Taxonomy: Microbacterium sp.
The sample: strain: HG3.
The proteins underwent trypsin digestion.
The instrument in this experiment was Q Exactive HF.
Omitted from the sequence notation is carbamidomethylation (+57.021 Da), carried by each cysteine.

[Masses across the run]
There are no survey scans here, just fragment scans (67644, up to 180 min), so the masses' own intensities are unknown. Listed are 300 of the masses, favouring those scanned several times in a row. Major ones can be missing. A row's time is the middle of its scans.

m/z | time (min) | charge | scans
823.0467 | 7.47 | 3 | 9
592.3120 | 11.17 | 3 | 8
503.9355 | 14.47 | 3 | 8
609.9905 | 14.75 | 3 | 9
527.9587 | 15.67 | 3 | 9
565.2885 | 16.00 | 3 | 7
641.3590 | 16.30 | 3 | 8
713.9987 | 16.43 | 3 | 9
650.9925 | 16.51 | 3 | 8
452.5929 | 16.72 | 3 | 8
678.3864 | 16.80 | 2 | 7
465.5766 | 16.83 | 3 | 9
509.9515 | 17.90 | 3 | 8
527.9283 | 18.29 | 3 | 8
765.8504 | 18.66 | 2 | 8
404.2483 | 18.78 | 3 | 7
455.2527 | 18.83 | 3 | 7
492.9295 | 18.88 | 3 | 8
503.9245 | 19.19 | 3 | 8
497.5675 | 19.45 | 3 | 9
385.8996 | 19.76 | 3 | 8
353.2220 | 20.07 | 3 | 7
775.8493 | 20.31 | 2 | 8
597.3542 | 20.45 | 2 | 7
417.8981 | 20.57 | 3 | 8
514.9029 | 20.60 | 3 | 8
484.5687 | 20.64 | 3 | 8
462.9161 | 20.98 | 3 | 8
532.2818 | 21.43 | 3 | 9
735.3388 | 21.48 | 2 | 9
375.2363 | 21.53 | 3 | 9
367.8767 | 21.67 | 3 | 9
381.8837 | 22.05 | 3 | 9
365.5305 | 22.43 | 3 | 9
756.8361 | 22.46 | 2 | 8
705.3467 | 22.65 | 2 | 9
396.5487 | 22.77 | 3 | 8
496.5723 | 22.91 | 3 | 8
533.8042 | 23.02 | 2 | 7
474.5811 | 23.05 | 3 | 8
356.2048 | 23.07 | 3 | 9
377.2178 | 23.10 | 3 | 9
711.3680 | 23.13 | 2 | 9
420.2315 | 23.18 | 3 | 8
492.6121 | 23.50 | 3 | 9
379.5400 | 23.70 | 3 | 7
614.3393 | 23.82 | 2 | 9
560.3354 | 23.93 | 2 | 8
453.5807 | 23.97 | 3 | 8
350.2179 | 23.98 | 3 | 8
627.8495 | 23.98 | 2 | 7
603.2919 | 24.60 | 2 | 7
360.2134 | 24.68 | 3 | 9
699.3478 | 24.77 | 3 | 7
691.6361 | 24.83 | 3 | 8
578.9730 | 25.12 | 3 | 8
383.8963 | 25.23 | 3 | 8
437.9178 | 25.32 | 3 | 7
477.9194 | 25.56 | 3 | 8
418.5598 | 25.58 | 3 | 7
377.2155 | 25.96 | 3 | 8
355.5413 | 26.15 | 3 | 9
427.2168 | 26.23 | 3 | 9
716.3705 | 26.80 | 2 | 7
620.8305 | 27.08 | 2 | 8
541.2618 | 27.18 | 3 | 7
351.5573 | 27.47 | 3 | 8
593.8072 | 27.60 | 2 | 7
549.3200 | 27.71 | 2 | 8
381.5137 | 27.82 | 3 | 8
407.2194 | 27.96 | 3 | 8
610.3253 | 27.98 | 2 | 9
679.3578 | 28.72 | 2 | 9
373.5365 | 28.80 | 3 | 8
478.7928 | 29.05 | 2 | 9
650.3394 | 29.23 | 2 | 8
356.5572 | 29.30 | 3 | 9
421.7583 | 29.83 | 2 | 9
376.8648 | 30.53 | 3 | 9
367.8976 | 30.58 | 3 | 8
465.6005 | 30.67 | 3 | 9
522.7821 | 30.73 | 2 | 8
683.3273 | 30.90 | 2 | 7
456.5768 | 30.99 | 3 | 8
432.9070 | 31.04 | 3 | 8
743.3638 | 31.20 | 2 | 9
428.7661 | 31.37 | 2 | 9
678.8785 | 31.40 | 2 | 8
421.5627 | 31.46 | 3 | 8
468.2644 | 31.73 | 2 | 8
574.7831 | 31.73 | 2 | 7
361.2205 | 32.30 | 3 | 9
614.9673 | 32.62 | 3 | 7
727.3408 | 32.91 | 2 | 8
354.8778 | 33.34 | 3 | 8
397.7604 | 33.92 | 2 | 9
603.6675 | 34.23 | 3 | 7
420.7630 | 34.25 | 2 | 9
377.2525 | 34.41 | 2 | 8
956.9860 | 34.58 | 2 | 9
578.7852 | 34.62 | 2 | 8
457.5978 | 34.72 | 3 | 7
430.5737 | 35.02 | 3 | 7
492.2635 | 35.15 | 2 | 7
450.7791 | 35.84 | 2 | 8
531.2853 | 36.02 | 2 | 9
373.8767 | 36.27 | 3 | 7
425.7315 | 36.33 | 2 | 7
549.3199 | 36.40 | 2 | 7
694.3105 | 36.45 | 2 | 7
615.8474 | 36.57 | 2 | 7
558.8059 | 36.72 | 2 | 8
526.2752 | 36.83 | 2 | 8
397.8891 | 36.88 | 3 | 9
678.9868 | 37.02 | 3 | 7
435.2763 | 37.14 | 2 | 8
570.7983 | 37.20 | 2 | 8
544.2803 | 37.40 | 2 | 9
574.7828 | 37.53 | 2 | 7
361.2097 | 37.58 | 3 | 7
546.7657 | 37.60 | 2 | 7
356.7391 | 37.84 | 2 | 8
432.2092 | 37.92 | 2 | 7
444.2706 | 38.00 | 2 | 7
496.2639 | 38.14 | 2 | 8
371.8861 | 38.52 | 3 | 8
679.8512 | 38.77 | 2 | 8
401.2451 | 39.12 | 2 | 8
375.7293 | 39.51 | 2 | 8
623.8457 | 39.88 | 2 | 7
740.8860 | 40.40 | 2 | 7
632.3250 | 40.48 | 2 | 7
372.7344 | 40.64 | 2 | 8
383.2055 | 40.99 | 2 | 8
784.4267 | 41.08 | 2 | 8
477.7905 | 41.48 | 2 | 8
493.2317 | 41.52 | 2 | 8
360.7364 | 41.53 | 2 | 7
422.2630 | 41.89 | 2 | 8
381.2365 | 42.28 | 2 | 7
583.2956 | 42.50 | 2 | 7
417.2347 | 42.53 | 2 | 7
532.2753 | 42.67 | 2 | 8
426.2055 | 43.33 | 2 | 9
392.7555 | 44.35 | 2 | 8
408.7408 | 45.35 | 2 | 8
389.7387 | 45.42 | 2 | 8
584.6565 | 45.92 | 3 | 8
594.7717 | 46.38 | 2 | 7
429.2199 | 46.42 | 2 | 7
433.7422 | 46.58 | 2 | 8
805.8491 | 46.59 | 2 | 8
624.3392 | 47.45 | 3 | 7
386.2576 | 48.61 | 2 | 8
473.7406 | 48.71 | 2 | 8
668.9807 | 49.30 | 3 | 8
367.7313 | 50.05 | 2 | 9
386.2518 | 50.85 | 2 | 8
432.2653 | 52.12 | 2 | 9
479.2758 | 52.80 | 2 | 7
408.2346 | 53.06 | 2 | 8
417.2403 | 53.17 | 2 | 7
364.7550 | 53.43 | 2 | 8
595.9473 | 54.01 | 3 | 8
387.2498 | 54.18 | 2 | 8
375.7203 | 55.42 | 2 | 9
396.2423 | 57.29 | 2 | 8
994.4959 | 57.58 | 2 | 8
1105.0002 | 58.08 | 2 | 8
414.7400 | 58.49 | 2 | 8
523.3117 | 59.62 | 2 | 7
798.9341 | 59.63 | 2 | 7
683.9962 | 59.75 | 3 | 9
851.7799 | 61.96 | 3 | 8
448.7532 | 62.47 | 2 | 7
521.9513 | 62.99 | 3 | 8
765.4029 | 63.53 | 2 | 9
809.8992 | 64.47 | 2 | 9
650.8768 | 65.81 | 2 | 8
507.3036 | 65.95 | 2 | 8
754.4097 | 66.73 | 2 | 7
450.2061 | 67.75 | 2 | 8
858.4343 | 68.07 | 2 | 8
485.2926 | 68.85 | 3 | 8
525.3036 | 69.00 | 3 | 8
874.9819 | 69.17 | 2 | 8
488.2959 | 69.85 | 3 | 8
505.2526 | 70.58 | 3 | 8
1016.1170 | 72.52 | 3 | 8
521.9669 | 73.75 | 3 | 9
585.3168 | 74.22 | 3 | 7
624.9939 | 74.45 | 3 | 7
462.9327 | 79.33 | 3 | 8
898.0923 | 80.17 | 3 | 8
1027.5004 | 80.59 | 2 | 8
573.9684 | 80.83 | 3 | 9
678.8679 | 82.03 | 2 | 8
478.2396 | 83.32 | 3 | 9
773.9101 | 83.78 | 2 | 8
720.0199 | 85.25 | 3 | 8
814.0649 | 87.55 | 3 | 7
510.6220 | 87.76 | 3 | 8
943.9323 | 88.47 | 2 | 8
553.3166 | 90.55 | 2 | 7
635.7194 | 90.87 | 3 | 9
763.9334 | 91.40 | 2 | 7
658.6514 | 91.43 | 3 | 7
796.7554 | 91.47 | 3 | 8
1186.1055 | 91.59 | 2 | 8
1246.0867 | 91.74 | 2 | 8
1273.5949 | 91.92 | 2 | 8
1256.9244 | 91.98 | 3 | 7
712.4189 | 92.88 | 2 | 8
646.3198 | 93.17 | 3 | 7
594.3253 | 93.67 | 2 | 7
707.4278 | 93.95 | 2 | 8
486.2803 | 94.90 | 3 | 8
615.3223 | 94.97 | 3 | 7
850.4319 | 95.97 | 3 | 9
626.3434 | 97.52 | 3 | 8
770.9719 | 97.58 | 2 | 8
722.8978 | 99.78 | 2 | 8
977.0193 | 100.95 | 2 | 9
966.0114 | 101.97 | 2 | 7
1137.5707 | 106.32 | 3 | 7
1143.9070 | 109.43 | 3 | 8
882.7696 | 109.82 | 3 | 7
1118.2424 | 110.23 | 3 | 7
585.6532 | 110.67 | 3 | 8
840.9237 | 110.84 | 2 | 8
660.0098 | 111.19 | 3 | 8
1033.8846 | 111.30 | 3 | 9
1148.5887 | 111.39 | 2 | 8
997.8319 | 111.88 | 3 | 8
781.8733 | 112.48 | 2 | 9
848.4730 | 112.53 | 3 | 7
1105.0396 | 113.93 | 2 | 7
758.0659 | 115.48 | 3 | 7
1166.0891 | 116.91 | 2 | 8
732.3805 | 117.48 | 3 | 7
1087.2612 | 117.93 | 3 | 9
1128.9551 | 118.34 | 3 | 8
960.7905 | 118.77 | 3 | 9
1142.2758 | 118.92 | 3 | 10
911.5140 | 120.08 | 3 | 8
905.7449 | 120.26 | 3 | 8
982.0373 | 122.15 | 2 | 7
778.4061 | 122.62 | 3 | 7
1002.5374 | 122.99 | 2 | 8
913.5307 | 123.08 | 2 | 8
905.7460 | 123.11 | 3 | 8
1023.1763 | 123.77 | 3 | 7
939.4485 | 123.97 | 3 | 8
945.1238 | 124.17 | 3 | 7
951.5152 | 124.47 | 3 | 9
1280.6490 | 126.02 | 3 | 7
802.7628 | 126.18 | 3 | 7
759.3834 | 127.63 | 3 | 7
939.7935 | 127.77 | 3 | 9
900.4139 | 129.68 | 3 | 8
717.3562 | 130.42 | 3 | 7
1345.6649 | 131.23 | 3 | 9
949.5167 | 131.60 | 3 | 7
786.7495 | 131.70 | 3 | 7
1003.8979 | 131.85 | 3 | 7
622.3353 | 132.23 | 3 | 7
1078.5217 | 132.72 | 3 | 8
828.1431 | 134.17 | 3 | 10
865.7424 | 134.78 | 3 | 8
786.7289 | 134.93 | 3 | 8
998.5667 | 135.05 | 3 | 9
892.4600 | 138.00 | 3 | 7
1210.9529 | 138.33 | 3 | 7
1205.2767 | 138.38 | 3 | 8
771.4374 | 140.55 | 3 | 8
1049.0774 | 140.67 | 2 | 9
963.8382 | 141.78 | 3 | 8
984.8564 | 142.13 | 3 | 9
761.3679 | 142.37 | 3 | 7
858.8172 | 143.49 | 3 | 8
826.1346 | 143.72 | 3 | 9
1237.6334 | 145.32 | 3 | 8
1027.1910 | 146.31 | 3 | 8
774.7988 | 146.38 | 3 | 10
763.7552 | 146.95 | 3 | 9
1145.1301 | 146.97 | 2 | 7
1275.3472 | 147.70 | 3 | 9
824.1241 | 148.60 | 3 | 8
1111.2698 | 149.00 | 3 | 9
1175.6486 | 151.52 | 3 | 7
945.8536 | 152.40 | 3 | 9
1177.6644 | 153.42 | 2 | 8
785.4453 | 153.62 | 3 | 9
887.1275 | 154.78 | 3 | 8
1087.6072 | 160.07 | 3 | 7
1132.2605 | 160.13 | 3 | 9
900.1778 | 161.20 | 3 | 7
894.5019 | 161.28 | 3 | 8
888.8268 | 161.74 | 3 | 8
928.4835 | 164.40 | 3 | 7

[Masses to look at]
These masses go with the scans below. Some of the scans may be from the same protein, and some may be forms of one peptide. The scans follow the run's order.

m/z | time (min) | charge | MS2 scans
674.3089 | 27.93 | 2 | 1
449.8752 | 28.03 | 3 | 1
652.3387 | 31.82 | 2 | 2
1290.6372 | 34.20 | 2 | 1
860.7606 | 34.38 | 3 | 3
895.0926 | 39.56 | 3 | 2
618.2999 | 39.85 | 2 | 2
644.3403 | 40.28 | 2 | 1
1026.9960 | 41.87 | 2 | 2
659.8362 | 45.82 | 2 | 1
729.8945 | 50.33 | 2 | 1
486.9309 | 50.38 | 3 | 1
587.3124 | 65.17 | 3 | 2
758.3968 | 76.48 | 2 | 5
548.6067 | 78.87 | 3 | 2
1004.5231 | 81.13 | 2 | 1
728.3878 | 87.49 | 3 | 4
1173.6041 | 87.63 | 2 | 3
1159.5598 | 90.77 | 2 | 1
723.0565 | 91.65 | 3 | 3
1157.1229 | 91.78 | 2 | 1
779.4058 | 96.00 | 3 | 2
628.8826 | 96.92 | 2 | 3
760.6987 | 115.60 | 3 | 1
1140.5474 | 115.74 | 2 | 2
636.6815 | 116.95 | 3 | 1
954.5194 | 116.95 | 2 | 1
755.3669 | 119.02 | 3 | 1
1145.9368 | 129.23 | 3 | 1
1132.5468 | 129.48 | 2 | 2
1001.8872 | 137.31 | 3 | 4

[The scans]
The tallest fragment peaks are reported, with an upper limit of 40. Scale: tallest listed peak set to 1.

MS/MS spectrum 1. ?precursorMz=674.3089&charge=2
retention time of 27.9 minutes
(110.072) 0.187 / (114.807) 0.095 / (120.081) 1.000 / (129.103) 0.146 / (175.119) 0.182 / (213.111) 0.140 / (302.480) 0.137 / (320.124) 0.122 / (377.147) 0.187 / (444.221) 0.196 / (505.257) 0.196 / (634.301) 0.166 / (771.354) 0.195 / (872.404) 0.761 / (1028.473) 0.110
Suggested sequence: DGFGVTHEAAGMR
Probability correct: 99%
Also possible: none found
Source protein: Helix-turn-helix domain-containing protein (NMQ05_12465, A0ACD4B2Q4, Microbacterium maritypicum)
Fragment annotation:
H immonium: 110.072
F immonium: 120.081
y1: 175.119
b3: 320.124
b4: 377.147
y5: 505.257
y6: 634.301
y7: 771.354
y8: 872.404

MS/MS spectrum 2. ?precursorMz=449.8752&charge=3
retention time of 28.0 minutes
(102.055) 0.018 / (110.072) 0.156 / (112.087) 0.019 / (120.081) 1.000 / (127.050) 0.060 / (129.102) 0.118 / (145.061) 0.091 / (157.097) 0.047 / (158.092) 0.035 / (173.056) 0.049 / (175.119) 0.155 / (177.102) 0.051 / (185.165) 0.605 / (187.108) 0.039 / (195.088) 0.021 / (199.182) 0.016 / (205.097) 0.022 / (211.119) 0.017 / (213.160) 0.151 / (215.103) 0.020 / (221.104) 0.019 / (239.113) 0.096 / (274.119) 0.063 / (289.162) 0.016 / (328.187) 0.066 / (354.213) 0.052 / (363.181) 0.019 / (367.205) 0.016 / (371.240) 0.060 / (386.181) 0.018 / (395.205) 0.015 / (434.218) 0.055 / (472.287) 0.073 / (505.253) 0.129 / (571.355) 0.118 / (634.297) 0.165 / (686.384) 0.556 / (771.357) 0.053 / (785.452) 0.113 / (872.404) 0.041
Same neutral mass as scan 1, in a different charge state and at about the same time. Shared peaks include scan 1's y1, y5, y6, y7 and y8.
Suggested sequence: DGFGVTHEAAGMR
Probability correct: 99%
Also possible: none found
Source protein: Helix-turn-helix domain-containing protein (NMQ05_12465, A0ACD4B2Q4, Microbacterium maritypicum)
Fragment annotation:
E immonium: 102.055
H immonium: 110.072
R-NH3 immonium: 112.087
F immonium: 120.081
int(GV-CO): 129.102
a2: 145.061
int(GV): 157.097
y1-NH3: 158.092
b2: 173.056
y1: 175.119
int(GF-CO): 177.102
int(GF): 205.097
int(TH-CO): 211.119
int(TH-H2O): 221.104
int(TH): 239.113
y3: 363.181
y7++: 386.181
int(GVTH): 395.205
y4: 434.218
y5: 505.253
y6: 634.297
y7: 771.357
y8: 872.404
Likely interfering peptide: IVDVTPVR (2+), giving b2 213.160, b3 328.187, y3 371.240, y4 472.287, y5 571.355, y6 686.384, y7 785.452

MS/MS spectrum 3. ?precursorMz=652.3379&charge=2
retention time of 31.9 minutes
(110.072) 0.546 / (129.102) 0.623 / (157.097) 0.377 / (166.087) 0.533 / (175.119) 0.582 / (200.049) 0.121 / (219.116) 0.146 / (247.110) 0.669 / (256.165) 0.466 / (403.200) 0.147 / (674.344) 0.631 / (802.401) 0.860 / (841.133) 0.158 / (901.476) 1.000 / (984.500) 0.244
Suggested sequence: GVVM[+15.9949]VQAEVAER
Probability correct: 99%
Also possible: none found
Source protein: Ribosomal RNA small subunit methyltransferase A (rsmA, A0AAJ5SHP2, Microbacterium maritypicum)
Fragment annotation:
a2: 129.102
b2: 157.097
y1: 175.119
int(VM[+15.9949]-CO): 219.116
int(VM[+15.9949]): 247.110
b3: 256.165
b4: 403.200
y6: 674.344
y7: 802.401
y8: 901.476

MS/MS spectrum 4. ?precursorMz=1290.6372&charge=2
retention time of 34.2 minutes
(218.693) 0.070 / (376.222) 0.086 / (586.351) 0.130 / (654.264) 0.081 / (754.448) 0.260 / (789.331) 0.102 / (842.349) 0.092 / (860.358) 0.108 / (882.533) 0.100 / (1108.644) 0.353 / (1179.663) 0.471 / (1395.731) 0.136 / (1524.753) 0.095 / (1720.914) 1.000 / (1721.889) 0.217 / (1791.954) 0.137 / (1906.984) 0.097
Suggested sequence: AAEETTADAPVETDAPEKPAPLSAAK
Probability correct: 90%
Also possible: none found
Fragment annotation:
y4: 376.222
y6: 586.351
y8: 754.448
b8: 789.331
b9-H2O: 842.349
b9: 860.358
y9: 882.533
y11: 1108.644
y12: 1179.663
y14: 1395.731
y17: 1720.914
y18: 1791.954
y19: 1906.984

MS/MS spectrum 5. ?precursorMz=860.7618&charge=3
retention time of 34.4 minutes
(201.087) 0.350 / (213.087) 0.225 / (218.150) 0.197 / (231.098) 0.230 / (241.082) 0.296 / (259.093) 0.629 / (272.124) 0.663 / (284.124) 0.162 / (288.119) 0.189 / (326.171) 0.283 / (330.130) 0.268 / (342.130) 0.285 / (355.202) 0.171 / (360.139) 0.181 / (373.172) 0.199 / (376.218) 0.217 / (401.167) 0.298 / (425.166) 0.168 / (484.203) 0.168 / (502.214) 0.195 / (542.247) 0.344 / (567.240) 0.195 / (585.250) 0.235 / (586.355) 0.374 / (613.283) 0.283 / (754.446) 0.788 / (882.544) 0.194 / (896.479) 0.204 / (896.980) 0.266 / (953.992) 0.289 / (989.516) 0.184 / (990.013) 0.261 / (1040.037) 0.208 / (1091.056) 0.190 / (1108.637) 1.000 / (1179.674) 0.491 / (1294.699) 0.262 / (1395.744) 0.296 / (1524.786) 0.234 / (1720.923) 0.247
Same neutral mass as scan 4, in a different charge state and at about the same time. Recurring here: scan 4's y4, y6, y8, y9, y11, y12, y14 and y17.
Suggested sequence: AAEETTADAPVETDAPEKPAPLSAAK
Probability correct: 98%
Also possible: none found
Fragment annotation:
int(AE): 201.087
int(ET-H2O): 213.087
y2: 218.150
int(ET): 231.098
int(EE-H2O): 241.082
int(EE): 259.093
b3: 272.124
int(DAP): 284.124
int(TAD): 288.119
int(PVE): 326.171
int(AEE): 330.130
int(EET-H2O): 342.130
int(EET): 360.139
a4: 373.172
y4: 376.218
b4: 401.167
b5-H2O: 484.203
b5: 502.214
int(PVETD): 542.247
b6-H2O: 585.250
y6: 586.355
int(PVETDA): 613.283
y8: 754.446
y9: 882.544
y18++: 896.479
y18++ 13C: 896.980
y19++: 953.992
y20++: 989.516
y20++ 13C: 990.013
y21++: 1040.037
y11: 1108.637
y12: 1179.674
y13: 1294.699
y14: 1395.744
y15: 1524.786
y17: 1720.923

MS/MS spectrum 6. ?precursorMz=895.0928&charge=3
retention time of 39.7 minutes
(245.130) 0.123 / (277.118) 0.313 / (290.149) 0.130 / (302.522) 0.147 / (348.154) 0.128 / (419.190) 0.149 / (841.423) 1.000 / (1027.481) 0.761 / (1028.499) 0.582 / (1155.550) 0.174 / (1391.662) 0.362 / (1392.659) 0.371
Suggested sequence: AAFEAPVREQYEHQGEPYYATAR
Probability correct: 90%
Also possible: none found
Fragment annotation:
int(FE): 277.118
b3: 290.149
int(AFE): 348.154
b4: 419.190
y7: 841.423
y9: 1027.481
y10: 1155.550
b12: 1391.662
b12 13C: 1392.659

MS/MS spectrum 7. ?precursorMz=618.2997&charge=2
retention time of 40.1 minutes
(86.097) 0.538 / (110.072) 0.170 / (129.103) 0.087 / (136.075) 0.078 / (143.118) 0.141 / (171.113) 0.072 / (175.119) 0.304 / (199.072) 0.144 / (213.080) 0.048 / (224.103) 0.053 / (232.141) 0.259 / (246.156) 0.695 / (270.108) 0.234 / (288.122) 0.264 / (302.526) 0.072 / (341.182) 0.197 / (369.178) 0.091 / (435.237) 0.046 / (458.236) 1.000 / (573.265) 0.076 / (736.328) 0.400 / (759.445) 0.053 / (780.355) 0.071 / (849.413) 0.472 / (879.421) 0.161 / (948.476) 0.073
Suggested sequence: ESAVLYDPEGR
Probability correct: 99%
Also possible: none found
Fragment annotation:
L/I immonium: 86.097
Y immonium: 136.075
int(AV-CO): 143.118
int(AV): 171.113
y1: 175.119
b2-H2O: 199.072
y2: 232.141
b3-H2O: 270.108
b3: 288.122
b4-H2O: 369.178
y4: 458.236
y5: 573.265
y6: 736.328
y7: 849.413
y8: 948.476

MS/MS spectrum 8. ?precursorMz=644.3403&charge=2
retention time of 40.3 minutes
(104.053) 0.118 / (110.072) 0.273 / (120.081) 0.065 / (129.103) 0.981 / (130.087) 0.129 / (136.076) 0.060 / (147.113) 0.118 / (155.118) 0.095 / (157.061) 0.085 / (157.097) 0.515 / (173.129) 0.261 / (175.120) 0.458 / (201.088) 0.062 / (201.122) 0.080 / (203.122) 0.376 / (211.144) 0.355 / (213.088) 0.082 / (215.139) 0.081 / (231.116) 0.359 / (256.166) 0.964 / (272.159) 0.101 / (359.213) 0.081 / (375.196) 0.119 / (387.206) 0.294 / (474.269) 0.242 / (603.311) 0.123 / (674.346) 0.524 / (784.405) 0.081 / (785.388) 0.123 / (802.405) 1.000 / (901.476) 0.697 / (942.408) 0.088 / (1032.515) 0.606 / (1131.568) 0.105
Compared with scan 3, this peptide measures about 16.00 Da lighter. Recurring here: that scan's b2, b3, y1, y6, y7 and y8. Moved by the same mass: scan 3's b4 to 387.206.
Suggested sequence: GVVMVQAEVAER
Probability correct: 99%
Also possible: none found
Source protein: Ribosomal RNA small subunit methyltransferase A (rsmA, A0AAJ5SHP2, Microbacterium maritypicum)
Fragment annotation:
M immonium: 104.053
a2: 129.103
b2: 157.097
y1: 175.120
int(AE): 201.088
int(VM-CO): 203.122
int(VM): 231.116
b3: 256.166
a4: 359.213
y3: 375.196
b4: 387.206
y4: 474.269
y5: 603.311
y6: 674.346
y7-H2O: 784.405
y7-NH3: 785.388
y7: 802.405
y8: 901.476
y9: 1032.515
y10: 1131.568

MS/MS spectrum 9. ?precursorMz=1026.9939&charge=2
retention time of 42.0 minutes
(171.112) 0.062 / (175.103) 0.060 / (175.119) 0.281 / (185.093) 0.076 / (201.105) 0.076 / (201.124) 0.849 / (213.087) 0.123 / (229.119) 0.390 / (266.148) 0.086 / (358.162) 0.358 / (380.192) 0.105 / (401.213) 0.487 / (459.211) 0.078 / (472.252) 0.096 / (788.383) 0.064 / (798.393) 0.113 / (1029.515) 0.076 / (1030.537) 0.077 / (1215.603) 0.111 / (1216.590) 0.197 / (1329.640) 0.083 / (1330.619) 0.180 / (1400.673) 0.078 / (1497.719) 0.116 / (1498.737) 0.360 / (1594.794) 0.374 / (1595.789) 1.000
Suggested sequence: DIETPPANGEQLQSTAPER
Probability correct: 99%
Also possible: none found
Fragment annotation:
y1: 175.119
a2: 201.124
b2: 229.119
int(PPA): 266.148
b3: 358.162
int(PPAN): 380.192
y3: 401.213
b4: 459.211
y4: 472.252
y7: 788.383
y9: 1029.515
y11: 1215.603
y12: 1329.640
y13: 1400.673
y14: 1497.719
y15: 1594.794

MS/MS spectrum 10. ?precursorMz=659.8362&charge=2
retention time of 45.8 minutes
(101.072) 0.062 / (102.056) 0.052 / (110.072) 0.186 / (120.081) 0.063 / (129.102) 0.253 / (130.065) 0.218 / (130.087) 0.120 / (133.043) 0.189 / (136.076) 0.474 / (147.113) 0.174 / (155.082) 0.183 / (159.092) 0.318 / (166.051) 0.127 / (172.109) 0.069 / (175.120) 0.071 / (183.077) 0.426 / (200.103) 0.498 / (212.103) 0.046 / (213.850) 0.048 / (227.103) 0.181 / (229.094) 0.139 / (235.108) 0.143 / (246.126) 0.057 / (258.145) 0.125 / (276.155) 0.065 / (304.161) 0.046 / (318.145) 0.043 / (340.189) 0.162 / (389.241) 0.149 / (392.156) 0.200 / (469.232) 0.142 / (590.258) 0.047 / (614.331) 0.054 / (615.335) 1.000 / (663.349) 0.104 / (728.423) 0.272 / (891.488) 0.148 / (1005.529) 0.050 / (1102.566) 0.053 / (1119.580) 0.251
Suggested sequence: AQNNYLPEIEK
Probability correct: 99%
Also possible: none found
Source protein: Helix-turn-helix domain-containing protein (NMQ05_12465, A0ACD4B2Q4, Microbacterium maritypicum)
Fragment annotation:
Q immonium: 101.072
E immonium: 102.056
y1-H2O: 129.102
y1-NH3: 130.087
Y immonium: 136.076
y1: 147.113
a2: 172.109
b2-NH3: 183.077
b2: 200.103
int(PE): 227.103
int(NN): 229.094
y2-H2O: 258.145
y2: 276.155
int(LPE): 340.189
y3: 389.241
int(NNY): 392.156
int(PEIE): 469.232
y5: 615.335
y6: 728.423
y7: 891.488
y8: 1005.529
y9: 1119.580

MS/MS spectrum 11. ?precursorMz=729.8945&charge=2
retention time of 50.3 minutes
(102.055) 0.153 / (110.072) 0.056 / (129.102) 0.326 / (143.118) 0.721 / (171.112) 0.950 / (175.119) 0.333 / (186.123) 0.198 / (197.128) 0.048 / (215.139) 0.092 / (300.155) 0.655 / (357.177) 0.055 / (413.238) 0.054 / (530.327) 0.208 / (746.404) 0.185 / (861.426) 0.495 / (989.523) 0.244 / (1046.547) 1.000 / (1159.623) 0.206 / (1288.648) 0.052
Suggested sequence: GLEIGKDTDELIR
Probability correct: 99%
Also possible: none found
Fragment annotation:
E immonium: 102.055
a2: 143.118
b2: 171.112
y1: 175.119
int(GK): 186.123
b3: 300.155
b4: 413.238
y4: 530.327
y6: 746.404
y7: 861.426
y8: 989.523
y9: 1046.547
y10: 1159.623

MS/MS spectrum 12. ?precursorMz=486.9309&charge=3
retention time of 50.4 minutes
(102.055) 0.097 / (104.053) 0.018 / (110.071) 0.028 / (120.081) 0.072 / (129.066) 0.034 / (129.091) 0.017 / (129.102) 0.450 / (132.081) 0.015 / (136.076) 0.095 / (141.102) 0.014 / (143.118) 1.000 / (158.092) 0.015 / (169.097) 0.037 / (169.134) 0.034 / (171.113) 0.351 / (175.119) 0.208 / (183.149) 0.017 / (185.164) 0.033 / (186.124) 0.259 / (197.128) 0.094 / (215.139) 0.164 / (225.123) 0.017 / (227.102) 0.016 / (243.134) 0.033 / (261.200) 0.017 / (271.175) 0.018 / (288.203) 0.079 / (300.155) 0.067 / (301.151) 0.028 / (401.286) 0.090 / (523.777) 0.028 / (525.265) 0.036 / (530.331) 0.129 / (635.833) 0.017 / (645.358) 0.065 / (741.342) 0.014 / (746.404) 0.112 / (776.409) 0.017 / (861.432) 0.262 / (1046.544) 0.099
Same neutral mass as scan 11, in a different charge state and at about the same time. The peaks in common include that scan's b2, b3, y1, y4, y6, y7 and y9.
Suggested sequence: GLEIGKDTDELIR
Probability correct: 99%
Also possible: none found
Fragment annotation:
E immonium: 102.055
a2: 143.118
y1-NH3: 158.092
b2: 171.113
y1: 175.119
int(GK): 186.124
int(LE-CO): 215.139
int(LE-H2O): 225.123
int(LE): 243.134
y2-NH3: 271.175
y2: 288.203
b3: 300.155
int(GKD): 301.151
y3: 401.286
y9++: 523.777
y4: 530.331
y11-H2O++: 635.833
y5: 645.358
y6: 746.404
y7: 861.432
y9: 1046.544

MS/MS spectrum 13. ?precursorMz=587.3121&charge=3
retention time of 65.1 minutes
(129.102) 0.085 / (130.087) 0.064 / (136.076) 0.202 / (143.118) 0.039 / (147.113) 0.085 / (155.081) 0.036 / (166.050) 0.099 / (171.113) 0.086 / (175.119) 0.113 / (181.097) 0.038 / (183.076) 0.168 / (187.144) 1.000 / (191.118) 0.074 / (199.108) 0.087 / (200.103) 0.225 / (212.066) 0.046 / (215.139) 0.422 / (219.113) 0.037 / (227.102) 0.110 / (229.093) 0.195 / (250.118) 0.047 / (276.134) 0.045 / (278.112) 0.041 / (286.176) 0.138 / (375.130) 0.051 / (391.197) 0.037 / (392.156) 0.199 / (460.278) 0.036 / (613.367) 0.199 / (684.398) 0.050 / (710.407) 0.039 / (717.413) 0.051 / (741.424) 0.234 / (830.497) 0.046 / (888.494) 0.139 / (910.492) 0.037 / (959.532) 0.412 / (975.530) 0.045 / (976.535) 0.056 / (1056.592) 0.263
Relative to scan 10, the neutral mass is about 441.26 Da heavier. Shared peaks include that scan's b2 and y1. Moved by the same mass: scan 10's y2 to 717.413 (y6 here), y3 to 830.497 (y7 here), y5 to 1056.592 (y9 here).
Suggested sequence: AQNNYLPEIEKLAEK
Probability correct: 99%
Also possible: none found
Source protein: Helix-turn-helix domain-containing protein (NMQ05_12465, A0ACD4B2Q4, Microbacterium maritypicum)
Fragment annotation:
y1-H2O: 129.102
y1-NH3: 130.087
Y immonium: 136.076
y1: 147.113
b2-NH3: 183.076
b2: 200.103
y5-NH3++: 286.176
int(NYL): 391.197
int(NNY): 392.156
y4: 460.278
int(PEIEKL): 710.407
y6: 717.413
y7: 830.497
y8: 959.532
y9: 1056.592

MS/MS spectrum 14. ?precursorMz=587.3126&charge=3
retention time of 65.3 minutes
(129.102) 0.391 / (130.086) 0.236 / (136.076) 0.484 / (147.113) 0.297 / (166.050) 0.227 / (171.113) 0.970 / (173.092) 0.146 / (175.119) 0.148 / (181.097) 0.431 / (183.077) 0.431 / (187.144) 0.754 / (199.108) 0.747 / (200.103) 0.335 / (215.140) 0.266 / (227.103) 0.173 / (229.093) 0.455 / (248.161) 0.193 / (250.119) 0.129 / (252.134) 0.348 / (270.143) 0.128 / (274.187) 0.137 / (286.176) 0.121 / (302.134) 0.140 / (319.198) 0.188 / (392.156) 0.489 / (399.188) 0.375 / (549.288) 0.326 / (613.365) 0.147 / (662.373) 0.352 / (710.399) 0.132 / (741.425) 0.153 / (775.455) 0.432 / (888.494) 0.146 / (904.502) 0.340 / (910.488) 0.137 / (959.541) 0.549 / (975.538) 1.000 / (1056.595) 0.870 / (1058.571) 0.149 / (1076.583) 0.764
Same precursor as scan 13 and at about the same time. Shared peaks include that scan's b2, y1, y8 and y9.
Suggested sequence: AQNNYLPEIEKLAEK
Probability correct: 90%
Also possible: none found
Source protein: Helix-turn-helix domain-containing protein (NMQ05_12465, A0ACD4B2Q4, Microbacterium maritypicum)
Fragment annotation:
y1-H2O: 129.102
y1-NH3: 130.086
Y immonium: 136.076
y1: 147.113
b2-NH3: 183.077
b2: 200.103
y5-NH3++: 286.176
int(NNY): 392.156
y8: 959.541
y9: 1056.595

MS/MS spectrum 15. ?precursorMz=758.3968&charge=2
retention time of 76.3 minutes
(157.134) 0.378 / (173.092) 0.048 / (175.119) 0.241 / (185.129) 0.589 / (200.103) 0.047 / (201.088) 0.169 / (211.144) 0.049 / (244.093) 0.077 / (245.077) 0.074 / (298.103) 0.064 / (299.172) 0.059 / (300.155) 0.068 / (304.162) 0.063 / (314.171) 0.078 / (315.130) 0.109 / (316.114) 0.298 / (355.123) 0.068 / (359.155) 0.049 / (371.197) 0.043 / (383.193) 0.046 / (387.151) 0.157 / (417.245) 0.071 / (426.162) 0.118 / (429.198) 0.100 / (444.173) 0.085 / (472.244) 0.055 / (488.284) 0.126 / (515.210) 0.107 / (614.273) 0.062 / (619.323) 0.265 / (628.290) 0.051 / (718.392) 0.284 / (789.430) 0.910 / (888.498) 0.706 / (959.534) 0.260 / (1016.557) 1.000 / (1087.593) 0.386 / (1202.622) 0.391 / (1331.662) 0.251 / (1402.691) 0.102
Suggested sequence: IAEDAGAVAVMALER
Probability correct: 99%
Also possible: none found
Source protein: Pyridoxal 5'-phosphate synthase subunit PdxS (pdxS, A0AAD3X558, Microbacterium maritypicum)
Fragment annotation:
a2: 157.134
int(AE-CO): 173.092
y1: 175.119
b2: 185.129
int(AGA): 200.103
int(AE): 201.088
int(DAG): 244.093
int(ED): 245.077
int(AED-H2O): 298.103
int(AGAV): 299.172
y2: 304.162
b3: 314.171
int(DAGA): 315.130
int(AED): 316.114
int(AEDA): 387.151
y3: 417.245
b4: 429.198
y4: 488.284
y5: 619.323
b7: 628.290
y6: 718.392
y7: 789.430
y8: 888.498
y9: 959.534
y10: 1016.557
y11: 1087.593
y12: 1202.622
y13: 1331.662
y14: 1402.691

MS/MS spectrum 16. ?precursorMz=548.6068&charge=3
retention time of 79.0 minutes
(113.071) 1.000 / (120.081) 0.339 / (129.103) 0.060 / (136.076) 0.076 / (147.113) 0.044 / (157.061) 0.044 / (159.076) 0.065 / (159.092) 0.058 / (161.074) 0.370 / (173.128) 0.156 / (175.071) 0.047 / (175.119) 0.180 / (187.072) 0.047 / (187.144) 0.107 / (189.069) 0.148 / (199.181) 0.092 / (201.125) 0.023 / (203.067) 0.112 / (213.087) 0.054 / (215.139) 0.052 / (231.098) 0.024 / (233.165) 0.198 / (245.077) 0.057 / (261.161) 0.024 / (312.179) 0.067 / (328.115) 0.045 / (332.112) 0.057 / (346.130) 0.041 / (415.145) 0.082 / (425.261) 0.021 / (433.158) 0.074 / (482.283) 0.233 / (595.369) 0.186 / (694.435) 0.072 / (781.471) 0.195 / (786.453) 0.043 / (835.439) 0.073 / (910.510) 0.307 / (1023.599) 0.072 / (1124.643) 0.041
Suggested sequence: GMSDETIESVLGLHR
Probability correct: 99%
Also possible: none found
Source protein: Helix-turn-helix domain-containing protein (NMQ05_12465, A0ACD4B2Q4, Microbacterium maritypicum)
Fragment annotation:
a2: 161.074
y1: 175.119
b2: 189.069
y2: 312.179
y3: 425.261
int(SDET): 433.158
y4: 482.283
y5: 595.369
y6: 694.435
y7: 781.471
y8: 910.510
y9: 1023.599
y10: 1124.643

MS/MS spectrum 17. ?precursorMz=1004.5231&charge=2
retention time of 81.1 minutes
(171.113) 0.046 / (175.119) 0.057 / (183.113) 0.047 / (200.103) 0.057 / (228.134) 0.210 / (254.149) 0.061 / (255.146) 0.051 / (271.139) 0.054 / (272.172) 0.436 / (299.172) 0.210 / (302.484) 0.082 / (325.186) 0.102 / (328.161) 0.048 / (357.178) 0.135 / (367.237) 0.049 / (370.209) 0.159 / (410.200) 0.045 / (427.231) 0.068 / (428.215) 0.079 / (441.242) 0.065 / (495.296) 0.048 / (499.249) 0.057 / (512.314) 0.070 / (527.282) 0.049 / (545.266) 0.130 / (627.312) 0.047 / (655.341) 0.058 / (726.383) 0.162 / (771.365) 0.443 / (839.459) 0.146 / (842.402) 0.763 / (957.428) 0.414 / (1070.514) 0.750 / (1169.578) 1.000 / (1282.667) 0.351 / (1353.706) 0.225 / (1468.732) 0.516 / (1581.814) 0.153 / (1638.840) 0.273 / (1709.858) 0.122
Suggested sequence: GAVAAGLDAIVIDAPEGSEPR
Probability correct: 99%
Also possible: none found
Fragment annotation:
int(AV): 171.113
y1: 175.119
int(AAG): 200.103
b3: 228.134
y2-NH3: 255.146
y2: 272.172
b4: 299.172
int(AGLD): 357.178
b5: 370.209
b6: 427.231
y5: 545.266
b8: 655.341
b9: 726.383
y7: 771.365
b10: 839.459
y8: 842.402
y9: 957.428
y10: 1070.514
y11: 1169.578
y12: 1282.667
y13: 1353.706
y14: 1468.732
y15: 1581.814
y16: 1638.840
y17: 1709.858

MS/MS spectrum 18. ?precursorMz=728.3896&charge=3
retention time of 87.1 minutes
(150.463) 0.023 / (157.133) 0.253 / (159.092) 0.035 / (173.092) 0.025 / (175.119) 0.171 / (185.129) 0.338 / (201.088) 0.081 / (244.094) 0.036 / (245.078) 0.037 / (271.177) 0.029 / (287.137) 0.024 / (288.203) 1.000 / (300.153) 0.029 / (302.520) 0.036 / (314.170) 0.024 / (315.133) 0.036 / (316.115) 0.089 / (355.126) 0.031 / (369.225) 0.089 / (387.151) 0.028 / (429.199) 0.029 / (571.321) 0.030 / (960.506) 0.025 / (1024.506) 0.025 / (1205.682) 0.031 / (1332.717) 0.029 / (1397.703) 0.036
Relative to scan 15, this peptide measures about 667.37 Da heavier. Recurring here: that scan's b2, b3, b4 and y1.
Suggested sequence: IAEDAGAVAVM[+15.9949]ALERVPADIR
Probability correct: 90%
Also possible: none found
Source protein: Pyridoxal 5'-phosphate synthase subunit PdxS (pdxS, A0AAD3X558, Microbacterium maritypicum)
Fragment annotation:
a2: 157.133
int(AE-CO): 173.092
y1: 175.119
b2: 185.129
int(AE): 201.088
int(DAG): 244.094
int(ED): 245.078
y2-NH3: 271.177
y2: 288.203
b3: 314.170
int(DAGA): 315.133
int(AED): 316.115
int(AEDA): 387.151
b4: 429.199
y5: 571.321

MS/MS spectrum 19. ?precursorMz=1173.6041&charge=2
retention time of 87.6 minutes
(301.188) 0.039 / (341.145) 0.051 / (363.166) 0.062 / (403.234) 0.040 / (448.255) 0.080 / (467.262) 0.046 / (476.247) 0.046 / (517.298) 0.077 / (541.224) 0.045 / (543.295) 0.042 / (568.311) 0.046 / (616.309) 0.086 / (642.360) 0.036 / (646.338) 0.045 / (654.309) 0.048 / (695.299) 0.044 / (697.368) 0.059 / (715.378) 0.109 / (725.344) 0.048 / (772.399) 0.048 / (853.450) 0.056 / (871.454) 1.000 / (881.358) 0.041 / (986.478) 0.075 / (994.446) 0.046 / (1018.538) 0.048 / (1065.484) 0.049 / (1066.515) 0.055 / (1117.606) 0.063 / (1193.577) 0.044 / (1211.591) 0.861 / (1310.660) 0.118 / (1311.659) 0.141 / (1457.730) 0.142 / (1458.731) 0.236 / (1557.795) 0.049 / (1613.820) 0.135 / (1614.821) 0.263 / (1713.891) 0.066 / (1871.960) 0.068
Suggested sequence: FTGGIGTVGVFVPQDPGAEGELAK
Probability correct: 90%
Also possible: none found
Fragment annotation:
int(PQD): 341.145
b4: 363.166
int(VGVF): 403.234
a5: 448.255
b5: 476.247
y5: 517.298
int(PGAEGE): 541.224
b7-H2O: 616.309
y6: 646.338
b8-H2O: 715.378
b9-H2O: 772.399
y9-H2O: 853.450
y9: 871.454
y10: 986.478
b11-H2O: 1018.538
b12-H2O: 1117.606
y12-H2O: 1193.577
y12: 1211.591
y13: 1310.660
y13 13C: 1311.659
y14: 1457.730
b15-NH3: 1458.731
y16: 1613.820

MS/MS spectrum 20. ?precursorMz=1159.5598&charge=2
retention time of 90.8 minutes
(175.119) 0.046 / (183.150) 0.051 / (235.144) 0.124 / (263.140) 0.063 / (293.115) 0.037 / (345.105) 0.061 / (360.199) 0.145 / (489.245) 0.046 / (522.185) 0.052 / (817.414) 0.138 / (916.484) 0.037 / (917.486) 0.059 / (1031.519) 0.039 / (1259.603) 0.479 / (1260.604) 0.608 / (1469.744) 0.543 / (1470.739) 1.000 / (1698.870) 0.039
Suggested sequence: VYENDDLPLPMDVTGAVEGQR
Probability correct: 90%
Also possible: none found
Source protein: Helix-turn-helix domain-containing protein (NMQ05_12465, A0ACD4B2Q4, Microbacterium maritypicum)
Fragment annotation:
y1: 175.119
a2: 235.144
b2: 263.140
int(YE): 293.115
int(NDD): 345.105
y3: 360.199
y4: 489.245
int(YEND): 522.185
y8: 817.414
y9: 916.484
y10: 1031.519
y12: 1259.603
y12 13C: 1260.604
y14: 1469.744

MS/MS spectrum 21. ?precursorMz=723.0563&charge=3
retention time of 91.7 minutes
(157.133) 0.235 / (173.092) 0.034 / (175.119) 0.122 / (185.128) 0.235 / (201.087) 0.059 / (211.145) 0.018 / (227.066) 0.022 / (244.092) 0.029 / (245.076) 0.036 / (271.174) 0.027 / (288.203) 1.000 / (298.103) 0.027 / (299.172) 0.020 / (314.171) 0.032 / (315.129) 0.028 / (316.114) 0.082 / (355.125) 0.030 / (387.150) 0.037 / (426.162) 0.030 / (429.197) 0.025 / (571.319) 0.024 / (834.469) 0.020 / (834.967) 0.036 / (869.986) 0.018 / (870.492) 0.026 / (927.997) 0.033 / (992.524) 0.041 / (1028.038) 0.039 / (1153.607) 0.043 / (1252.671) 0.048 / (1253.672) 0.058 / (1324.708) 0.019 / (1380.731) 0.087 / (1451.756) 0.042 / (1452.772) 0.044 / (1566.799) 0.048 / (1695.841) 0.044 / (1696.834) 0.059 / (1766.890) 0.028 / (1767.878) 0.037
Compared with scan 18, the neutral mass is about 16.00 Da lighter. The peaks in common include that scan's b2, b3, b4, y1, y2 and y5.
Suggested sequence: IAEDAGAVAVMALERVPADIR
Probability correct: 90%
Also possible: none found
Source protein: Pyridoxal 5'-phosphate synthase subunit PdxS (pdxS, A0AAD3X558, Microbacterium maritypicum)
Fragment annotation:
a2: 157.133
int(AE-CO): 173.092
y1: 175.119
b2: 185.128
int(AE): 201.087
int(ED-H2O): 227.066
int(DAG): 244.092
int(ED): 245.076
y2-NH3: 271.174
y2: 288.203
int(AED-H2O): 298.103
int(AGAV): 299.172
b3: 314.171
int(DAGA): 315.129
int(AED): 316.114
int(AEDA): 387.150
b4: 429.197
y5: 571.319
y16++: 834.469
y16++ 13C: 834.967
y17++: 869.986
y17++ 13C: 870.492
y11-NH3: 1253.672

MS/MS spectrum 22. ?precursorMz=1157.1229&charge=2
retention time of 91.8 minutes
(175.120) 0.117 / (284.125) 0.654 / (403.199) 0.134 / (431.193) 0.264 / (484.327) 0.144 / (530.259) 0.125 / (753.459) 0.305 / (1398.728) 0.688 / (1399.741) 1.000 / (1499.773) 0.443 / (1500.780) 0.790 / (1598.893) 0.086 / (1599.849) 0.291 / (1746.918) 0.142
Suggested sequence: LGIPADFVTPEQYQPTAPIVR selected as M+1
Probability correct: 90%
Also possible: none found
Fragment annotation:
y1: 175.120
int(PAD): 284.125
int(PADF): 431.193
y4: 484.327
int(PADFV): 530.259
y7: 753.459
y12: 1398.728
y12 13C: 1399.741
y13: 1499.773
y13 13C: 1500.780

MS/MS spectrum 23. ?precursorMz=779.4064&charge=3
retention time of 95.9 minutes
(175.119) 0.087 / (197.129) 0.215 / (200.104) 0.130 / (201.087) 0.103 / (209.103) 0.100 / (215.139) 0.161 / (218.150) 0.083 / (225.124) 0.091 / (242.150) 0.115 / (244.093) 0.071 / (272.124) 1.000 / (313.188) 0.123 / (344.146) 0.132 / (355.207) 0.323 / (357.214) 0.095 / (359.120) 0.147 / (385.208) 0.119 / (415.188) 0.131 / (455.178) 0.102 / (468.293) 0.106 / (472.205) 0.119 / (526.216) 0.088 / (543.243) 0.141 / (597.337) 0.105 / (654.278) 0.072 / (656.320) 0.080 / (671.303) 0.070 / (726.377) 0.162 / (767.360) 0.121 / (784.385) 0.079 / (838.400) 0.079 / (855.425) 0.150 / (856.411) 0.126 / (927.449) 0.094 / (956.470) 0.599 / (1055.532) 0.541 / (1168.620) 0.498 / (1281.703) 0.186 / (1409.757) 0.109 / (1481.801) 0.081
Suggested sequence: AAEIQDDLAQILVTEEEIHAK
Probability correct: 99%
Also possible: none found
Fragment annotation:
int(AQ): 200.104
int(AE): 201.087
int(HA): 209.103
y2: 218.150
int(IQ): 242.150
int(QD): 244.093
b3: 272.124
int(LAQ): 313.188
int(DDL): 344.146
y3: 355.207
a4: 357.214
int(QDD): 359.120
b4: 385.208
y4: 468.293
int(IQDD): 472.205
y5: 597.337
y6: 726.377
b8-H2O: 838.400
y7: 855.425
b8: 856.411
b9: 927.449
y8: 956.470
y9: 1055.532
y10: 1168.620
y11: 1281.703
y12: 1409.757
b14: 1481.801

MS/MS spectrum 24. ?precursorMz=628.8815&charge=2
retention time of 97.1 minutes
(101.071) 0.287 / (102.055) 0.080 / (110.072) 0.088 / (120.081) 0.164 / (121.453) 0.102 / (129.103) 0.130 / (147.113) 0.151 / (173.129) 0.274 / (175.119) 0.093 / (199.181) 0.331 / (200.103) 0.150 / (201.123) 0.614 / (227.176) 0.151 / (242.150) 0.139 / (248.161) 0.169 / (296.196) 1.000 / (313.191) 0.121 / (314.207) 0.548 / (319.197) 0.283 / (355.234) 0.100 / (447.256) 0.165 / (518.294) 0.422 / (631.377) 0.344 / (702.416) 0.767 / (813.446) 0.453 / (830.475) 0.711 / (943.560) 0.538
Suggested sequence: LSLLQAIAQATK
Probability correct: 99%
Also possible: none found
Source protein: Helix-turn-helix domain-containing protein (NMQ05_12465, A0ACD4B2Q4, Microbacterium maritypicum)
Fragment annotation:
Q immonium: 101.071
y1-H2O: 129.103
y1: 147.113
a2: 173.129
int(LL-CO): 199.181
int(QA): 200.103
b2: 201.123
int(LL): 227.176
int(LQ): 242.150
y2: 248.161
b3-H2O: 296.196
b3: 314.207
y3: 319.197
int(LLQ): 355.234
y4: 447.256
y5: 518.294
y6: 631.377
y7: 702.416
y8-NH3: 813.446
y8: 830.475
y9: 943.560

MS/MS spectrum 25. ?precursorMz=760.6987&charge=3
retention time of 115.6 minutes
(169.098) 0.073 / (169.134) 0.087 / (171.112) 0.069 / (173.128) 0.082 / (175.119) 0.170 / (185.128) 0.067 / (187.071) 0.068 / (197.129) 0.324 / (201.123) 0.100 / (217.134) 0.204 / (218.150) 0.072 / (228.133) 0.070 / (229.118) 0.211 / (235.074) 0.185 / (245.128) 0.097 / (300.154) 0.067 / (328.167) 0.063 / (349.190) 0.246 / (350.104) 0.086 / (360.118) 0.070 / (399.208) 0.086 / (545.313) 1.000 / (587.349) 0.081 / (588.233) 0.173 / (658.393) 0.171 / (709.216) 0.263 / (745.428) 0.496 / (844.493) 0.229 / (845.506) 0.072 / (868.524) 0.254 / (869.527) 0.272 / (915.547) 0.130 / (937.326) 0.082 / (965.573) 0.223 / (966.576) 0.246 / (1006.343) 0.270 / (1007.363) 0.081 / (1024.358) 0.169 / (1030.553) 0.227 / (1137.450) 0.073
Suggested sequence: M[+15.9949]SDPDM[+15.9949]IDSIIDAVSIPVMAK
Probability correct: 99%
Also possible: none found
Source protein: Pyridoxal 5'-phosphate synthase subunit PdxS (pdxS, A0AAD3X558, Microbacterium maritypicum)
Fragment annotation:
int(PV-CO): 169.134
int(AV): 171.112
int(DA): 187.071
int(PV): 197.129
y2-NH3: 201.123
y2: 218.150
int(ID): 229.118
b2: 235.074
int(IDA): 300.154
int(PVM): 328.167
y3: 349.190
b3: 350.104
int(PVMA): 399.208
y5: 545.313
int(PDM[+15.9949]ID): 588.233
y6: 658.393
b6: 709.216
y7: 745.428
y8: 844.493
y9: 915.547
b8: 937.326
b9-H2O: 1006.343
b9: 1024.358
y10: 1030.553
b10: 1137.450

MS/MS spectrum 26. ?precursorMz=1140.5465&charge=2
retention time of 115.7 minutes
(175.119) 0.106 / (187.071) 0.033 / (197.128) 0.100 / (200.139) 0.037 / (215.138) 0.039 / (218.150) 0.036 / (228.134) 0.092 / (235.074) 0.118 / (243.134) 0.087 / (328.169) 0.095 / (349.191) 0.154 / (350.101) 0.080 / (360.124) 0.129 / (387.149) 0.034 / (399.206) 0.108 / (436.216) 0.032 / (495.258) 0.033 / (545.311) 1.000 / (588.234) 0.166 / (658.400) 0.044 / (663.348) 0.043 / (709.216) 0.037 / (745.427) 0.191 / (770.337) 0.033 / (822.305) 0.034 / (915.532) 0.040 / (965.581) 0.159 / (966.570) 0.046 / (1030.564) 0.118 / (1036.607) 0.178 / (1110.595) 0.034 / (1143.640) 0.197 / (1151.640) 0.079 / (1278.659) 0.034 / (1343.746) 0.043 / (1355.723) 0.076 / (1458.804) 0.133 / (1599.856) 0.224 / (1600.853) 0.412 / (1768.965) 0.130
The same neutral mass as scan 25, in a different charge state and at about the same time. Shared peaks include that scan's b6, y2, y3, y5, y6, y7, y9 and y10.
Suggested sequence: M[+15.9949]SDPDM[+15.9949]IDSIIDAVSIPVMAK
Probability correct: 99%
Also possible: none found
Source protein: Pyridoxal 5'-phosphate synthase subunit PdxS (pdxS, A0AAD3X558, Microbacterium maritypicum)
Fragment annotation:
int(DA): 187.071
int(PV): 197.128
y2-H2O: 200.139
y2: 218.150
b2: 235.074
int(PVM): 328.169
y3: 349.191
b3: 350.101
int(PDM[+15.9949]): 360.124
int(PVMA): 399.206
y5: 545.311
int(PDM[+15.9949]ID): 588.234
y6: 658.400
b6: 709.216
y7: 745.427
b7: 822.305
y9: 915.532
y10: 1030.564
y11: 1143.640
y13: 1343.746
y14: 1458.804

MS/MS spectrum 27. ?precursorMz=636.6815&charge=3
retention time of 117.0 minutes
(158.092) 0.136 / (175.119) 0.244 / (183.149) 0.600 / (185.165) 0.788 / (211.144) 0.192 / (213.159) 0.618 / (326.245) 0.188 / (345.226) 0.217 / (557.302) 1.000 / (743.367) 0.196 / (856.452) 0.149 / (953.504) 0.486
Suggested sequence: IVLFYAFTPLADPDAVR
Probability correct: 99%
Also possible: none found
Fragment annotation:
y1-NH3: 158.092
y1: 175.119
int(PL-CO): 183.149
a2: 185.165
int(PL): 211.144
b2: 213.159
b3: 326.245
y3: 345.226
y5: 557.302
y7: 743.367
y8: 856.452
y9: 953.504

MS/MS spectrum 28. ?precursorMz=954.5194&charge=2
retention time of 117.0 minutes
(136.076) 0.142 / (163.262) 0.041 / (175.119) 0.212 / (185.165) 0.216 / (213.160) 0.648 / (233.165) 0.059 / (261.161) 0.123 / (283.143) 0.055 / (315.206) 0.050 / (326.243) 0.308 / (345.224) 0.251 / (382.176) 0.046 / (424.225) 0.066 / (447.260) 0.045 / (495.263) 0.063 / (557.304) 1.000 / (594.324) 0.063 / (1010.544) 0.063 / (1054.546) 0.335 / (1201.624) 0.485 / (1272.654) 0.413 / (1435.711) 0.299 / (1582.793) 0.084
Same neutral mass as scan 27, in a different charge state and at about the same time. The peaks in common include scan 27's b2, b3, y1, y3 and y5.
Suggested sequence: IVLFYAFTPLADPDAVR
Probability correct: 99%
Also possible: none found
Fragment annotation:
Y immonium: 136.076
y1: 175.119
a2: 185.165
b2: 213.160
int(LF-CO): 233.165
int(LF): 261.161
b3: 326.243
y3: 345.224
int(FYA): 382.176
int(LFY): 424.225
int(LFYA): 495.263
y5: 557.304
y10: 1054.546
y11: 1201.624
y12: 1272.654
y13: 1435.711
y14: 1582.793

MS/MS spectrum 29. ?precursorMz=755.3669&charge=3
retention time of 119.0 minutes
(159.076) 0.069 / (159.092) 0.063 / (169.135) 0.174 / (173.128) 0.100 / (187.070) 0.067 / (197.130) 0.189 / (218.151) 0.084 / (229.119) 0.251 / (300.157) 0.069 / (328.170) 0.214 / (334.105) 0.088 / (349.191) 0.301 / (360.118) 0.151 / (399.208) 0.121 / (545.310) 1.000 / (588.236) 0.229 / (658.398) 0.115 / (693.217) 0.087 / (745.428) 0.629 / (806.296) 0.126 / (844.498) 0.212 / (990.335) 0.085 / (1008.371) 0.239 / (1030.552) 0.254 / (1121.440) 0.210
Against scan 25, this peptide measures about 16.00 Da lighter. Recurring here: scan 25's y2, y3, y5, y6, y7, y8 and y10. Moved by the same mass: scan 25's b3 to 334.105, b6 to 693.217, b9 to 1008.371, b10 to 1121.440.
Suggested sequence: MSDPDM[+15.9949]IDSIIDAVSIPVMAK
Probability correct: 85%
Also possible: M[+15.9949]SDPDMIDSIIDAVSIPVMAK, probability 15%
Source protein: Pyridoxal 5'-phosphate synthase subunit PdxS (pdxS, A0AAD3X558, Microbacterium maritypicum)
Fragment annotation (best match):
int(DA-CO): 159.076
int(PV-CO): 169.135
int(DA): 187.070
int(PV): 197.130
y2: 218.151
int(ID): 229.119
int(IDA): 300.157
int(PVM): 328.170
b3: 334.105
y3: 349.191
int(PVMA): 399.208
y5: 545.310
int(PDM[+15.9949]ID): 588.236
y6: 658.398
b6: 693.217
y7: 745.428
b7: 806.296
y8: 844.498
b9-H2O: 990.335
b9: 1008.371
y10: 1030.552
b10: 1121.440

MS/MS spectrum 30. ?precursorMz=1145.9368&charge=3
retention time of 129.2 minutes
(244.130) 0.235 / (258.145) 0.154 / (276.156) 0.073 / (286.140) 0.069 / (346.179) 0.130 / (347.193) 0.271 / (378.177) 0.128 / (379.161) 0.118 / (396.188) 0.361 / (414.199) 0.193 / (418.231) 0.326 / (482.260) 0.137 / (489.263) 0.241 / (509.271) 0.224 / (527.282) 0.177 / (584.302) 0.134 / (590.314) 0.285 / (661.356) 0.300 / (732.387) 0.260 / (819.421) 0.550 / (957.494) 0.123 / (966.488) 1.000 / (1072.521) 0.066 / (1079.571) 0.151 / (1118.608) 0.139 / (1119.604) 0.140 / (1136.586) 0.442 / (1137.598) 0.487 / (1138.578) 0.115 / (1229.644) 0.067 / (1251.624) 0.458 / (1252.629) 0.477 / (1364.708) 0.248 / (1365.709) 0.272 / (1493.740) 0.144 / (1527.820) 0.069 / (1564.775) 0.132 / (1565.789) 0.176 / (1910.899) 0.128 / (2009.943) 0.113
Suggested sequence: SVGSTLGLDTIALAKVETDAELDGIFSAATAAAEK
Probability correct: 90%
Also possible: none found
Fragment annotation:
b3: 244.130
y2-H2O: 258.145
y2: 276.156
int(GLD): 286.140
y3: 347.193
b5-H2O: 414.199
y4: 418.231
y5: 489.263
b6-H2O: 527.282
b7-H2O: 584.302
y6: 590.314
y7: 661.356
y8: 732.387
y9: 819.421
y10: 966.488
y11: 1079.571
y12: 1136.586
y12 13C: 1137.598
y13: 1251.624
y13 13C: 1252.629
y14: 1364.708
y14 13C: 1365.709
y15: 1493.740
y16: 1564.775
y16 13C: 1565.789

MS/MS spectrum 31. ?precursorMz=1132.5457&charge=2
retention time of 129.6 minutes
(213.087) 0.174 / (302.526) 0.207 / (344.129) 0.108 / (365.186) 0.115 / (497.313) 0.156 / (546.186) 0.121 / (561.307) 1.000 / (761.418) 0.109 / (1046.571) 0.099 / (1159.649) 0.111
Suggested sequence: MSDPDMIDSIIDAVSIPVM[+15.9949]AK
Probability correct: 90%
Also possible: none found
Source protein: Pyridoxal 5'-phosphate synthase subunit PdxS (pdxS, A0AAD3X558, Microbacterium maritypicum)
Fragment annotation:
int(DP): 213.087
int(PDM): 344.129
y3: 365.186
y5-CH4SO: 497.313
b5: 546.186
y5: 561.307
y7: 761.418
y10: 1046.571
y11: 1159.649

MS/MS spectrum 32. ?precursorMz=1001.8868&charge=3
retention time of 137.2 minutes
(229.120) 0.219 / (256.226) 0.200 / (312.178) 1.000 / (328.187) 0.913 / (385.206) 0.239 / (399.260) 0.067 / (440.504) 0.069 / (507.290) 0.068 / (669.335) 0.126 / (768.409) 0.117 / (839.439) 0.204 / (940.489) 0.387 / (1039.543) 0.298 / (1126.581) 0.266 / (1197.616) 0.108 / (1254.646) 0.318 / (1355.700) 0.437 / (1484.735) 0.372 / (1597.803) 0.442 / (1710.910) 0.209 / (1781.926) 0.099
Suggested sequence: VVEVGPGLGSLTLAILETGASVTAVEIDHR
Probability correct: 98%
Also possible: none found
Source protein: Ribosomal RNA small subunit methyltransferase A (rsmA, A0AAJ5SHP2, Microbacterium maritypicum)
Fragment annotation:
int(VE): 229.120
y2: 312.178
b3: 328.187
int(VEVG): 385.206
int(LTLA): 399.260
y5: 669.335
y6: 768.409
y7: 839.439
y8: 940.489
y9: 1039.543
y10: 1126.581
y11: 1197.616
y12: 1254.646
y13: 1355.700
y14: 1484.735
y15: 1597.803
y16: 1710.910
y17: 1781.926

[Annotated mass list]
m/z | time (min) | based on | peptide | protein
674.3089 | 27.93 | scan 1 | DGFGVTHEAAGMR | Helix-turn-helix domain-containing protein (A0ACD4B2Q4)
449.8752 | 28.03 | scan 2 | DGFGVTHEAAGMR | Helix-turn-helix domain-containing protein (A0ACD4B2Q4)
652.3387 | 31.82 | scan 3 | GVVM[+15.9949]VQAEVAER | rsmA
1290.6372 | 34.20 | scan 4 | AAEETTADAPVETDAPEKPAPLSAAK | -
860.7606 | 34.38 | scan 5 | AAEETTADAPVETDAPEKPAPLSAAK | -
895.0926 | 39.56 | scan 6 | AAFEAPVREQYEHQGEPYYATAR | -
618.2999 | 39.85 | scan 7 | ESAVLYDPEGR | -
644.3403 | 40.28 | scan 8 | GVVMVQAEVAER | rsmA
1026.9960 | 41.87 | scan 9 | DIETPPANGEQLQSTAPER | -
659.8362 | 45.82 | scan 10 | AQNNYLPEIEK | Helix-turn-helix domain-containing protein (A0ACD4B2Q4)
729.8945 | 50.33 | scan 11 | GLEIGKDTDELIR | -
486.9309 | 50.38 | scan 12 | GLEIGKDTDELIR | -
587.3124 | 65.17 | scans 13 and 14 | AQNNYLPEIEKLAEK | Helix-turn-helix domain-containing protein (A0ACD4B2Q4)
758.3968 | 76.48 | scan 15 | IAEDAGAVAVMALER | pdxS
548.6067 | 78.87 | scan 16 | GMSDETIESVLGLHR | Helix-turn-helix domain-containing protein (A0ACD4B2Q4)
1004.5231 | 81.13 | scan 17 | GAVAAGLDAIVIDAPEGSEPR | -
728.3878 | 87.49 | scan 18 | IAEDAGAVAVM[+15.9949]ALERVPADIR | pdxS
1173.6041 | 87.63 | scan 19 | FTGGIGTVGVFVPQDPGAEGELAK | -
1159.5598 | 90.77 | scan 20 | VYENDDLPLPMDVTGAVEGQR | Helix-turn-helix domain-containing protein (A0ACD4B2Q4)
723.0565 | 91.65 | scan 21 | IAEDAGAVAVMALERVPADIR | pdxS
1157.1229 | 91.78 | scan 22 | LGIPADFVTPEQYQPTAPIVR selected as M+1 | -
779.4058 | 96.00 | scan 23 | AAEIQDDLAQILVTEEEIHAK | -
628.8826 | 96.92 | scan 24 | LSLLQAIAQATK | Helix-turn-helix domain-containing protein (A0ACD4B2Q4)
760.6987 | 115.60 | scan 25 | M[+15.9949]SDPDM[+15.9949]IDSIIDAVSIPVMAK | pdxS
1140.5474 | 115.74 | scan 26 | M[+15.9949]SDPDM[+15.9949]IDSIIDAVSIPVMAK | pdxS
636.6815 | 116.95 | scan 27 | IVLFYAFTPLADPDAVR | -
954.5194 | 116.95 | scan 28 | IVLFYAFTPLADPDAVR | -
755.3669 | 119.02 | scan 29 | MSDPDM[+15.9949]IDSIIDAVSIPVMAK (site uncertain) | pdxS
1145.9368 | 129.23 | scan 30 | SVGSTLGLDTIALAKVETDAELDGIFSAATAAAEK | -
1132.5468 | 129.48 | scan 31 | MSDPDMIDSIIDAVSIPVM[+15.9949]AK | pdxS
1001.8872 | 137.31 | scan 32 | VVEVGPGLGSLTLAILETGASVTAVEIDHR | rsmA

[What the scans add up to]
- Scans 1, 2, 10, 13, 14, 16, 20 and 24: 6 peptides of Helix-turn-helix domain-containing protein (NMQ05_12465, A0ACD4B2Q4, Microbacterium maritypicum). These scans cover residues 52-63, 107-121, 150-164, 291-303 and 330-350 of its 480 residues.
- Scans 3, 8 and 32: 2 peptides of Ribosomal RNA small subunit methyltransferase A (rsmA, A0AAJ5SHP2, Microbacterium maritypicum). These scans cover residues 52-81 and 146-157 of its 293 residues.
- Scans 15, 18, 21, 25, 26, 29 and 31: 3 peptides of Pyridoxal 5'-phosphate synthase subunit PdxS (pdxS, A0AAD3X558, Microbacterium maritypicum). These scans cover residues 36-56 and 64-84 of its 297 residues.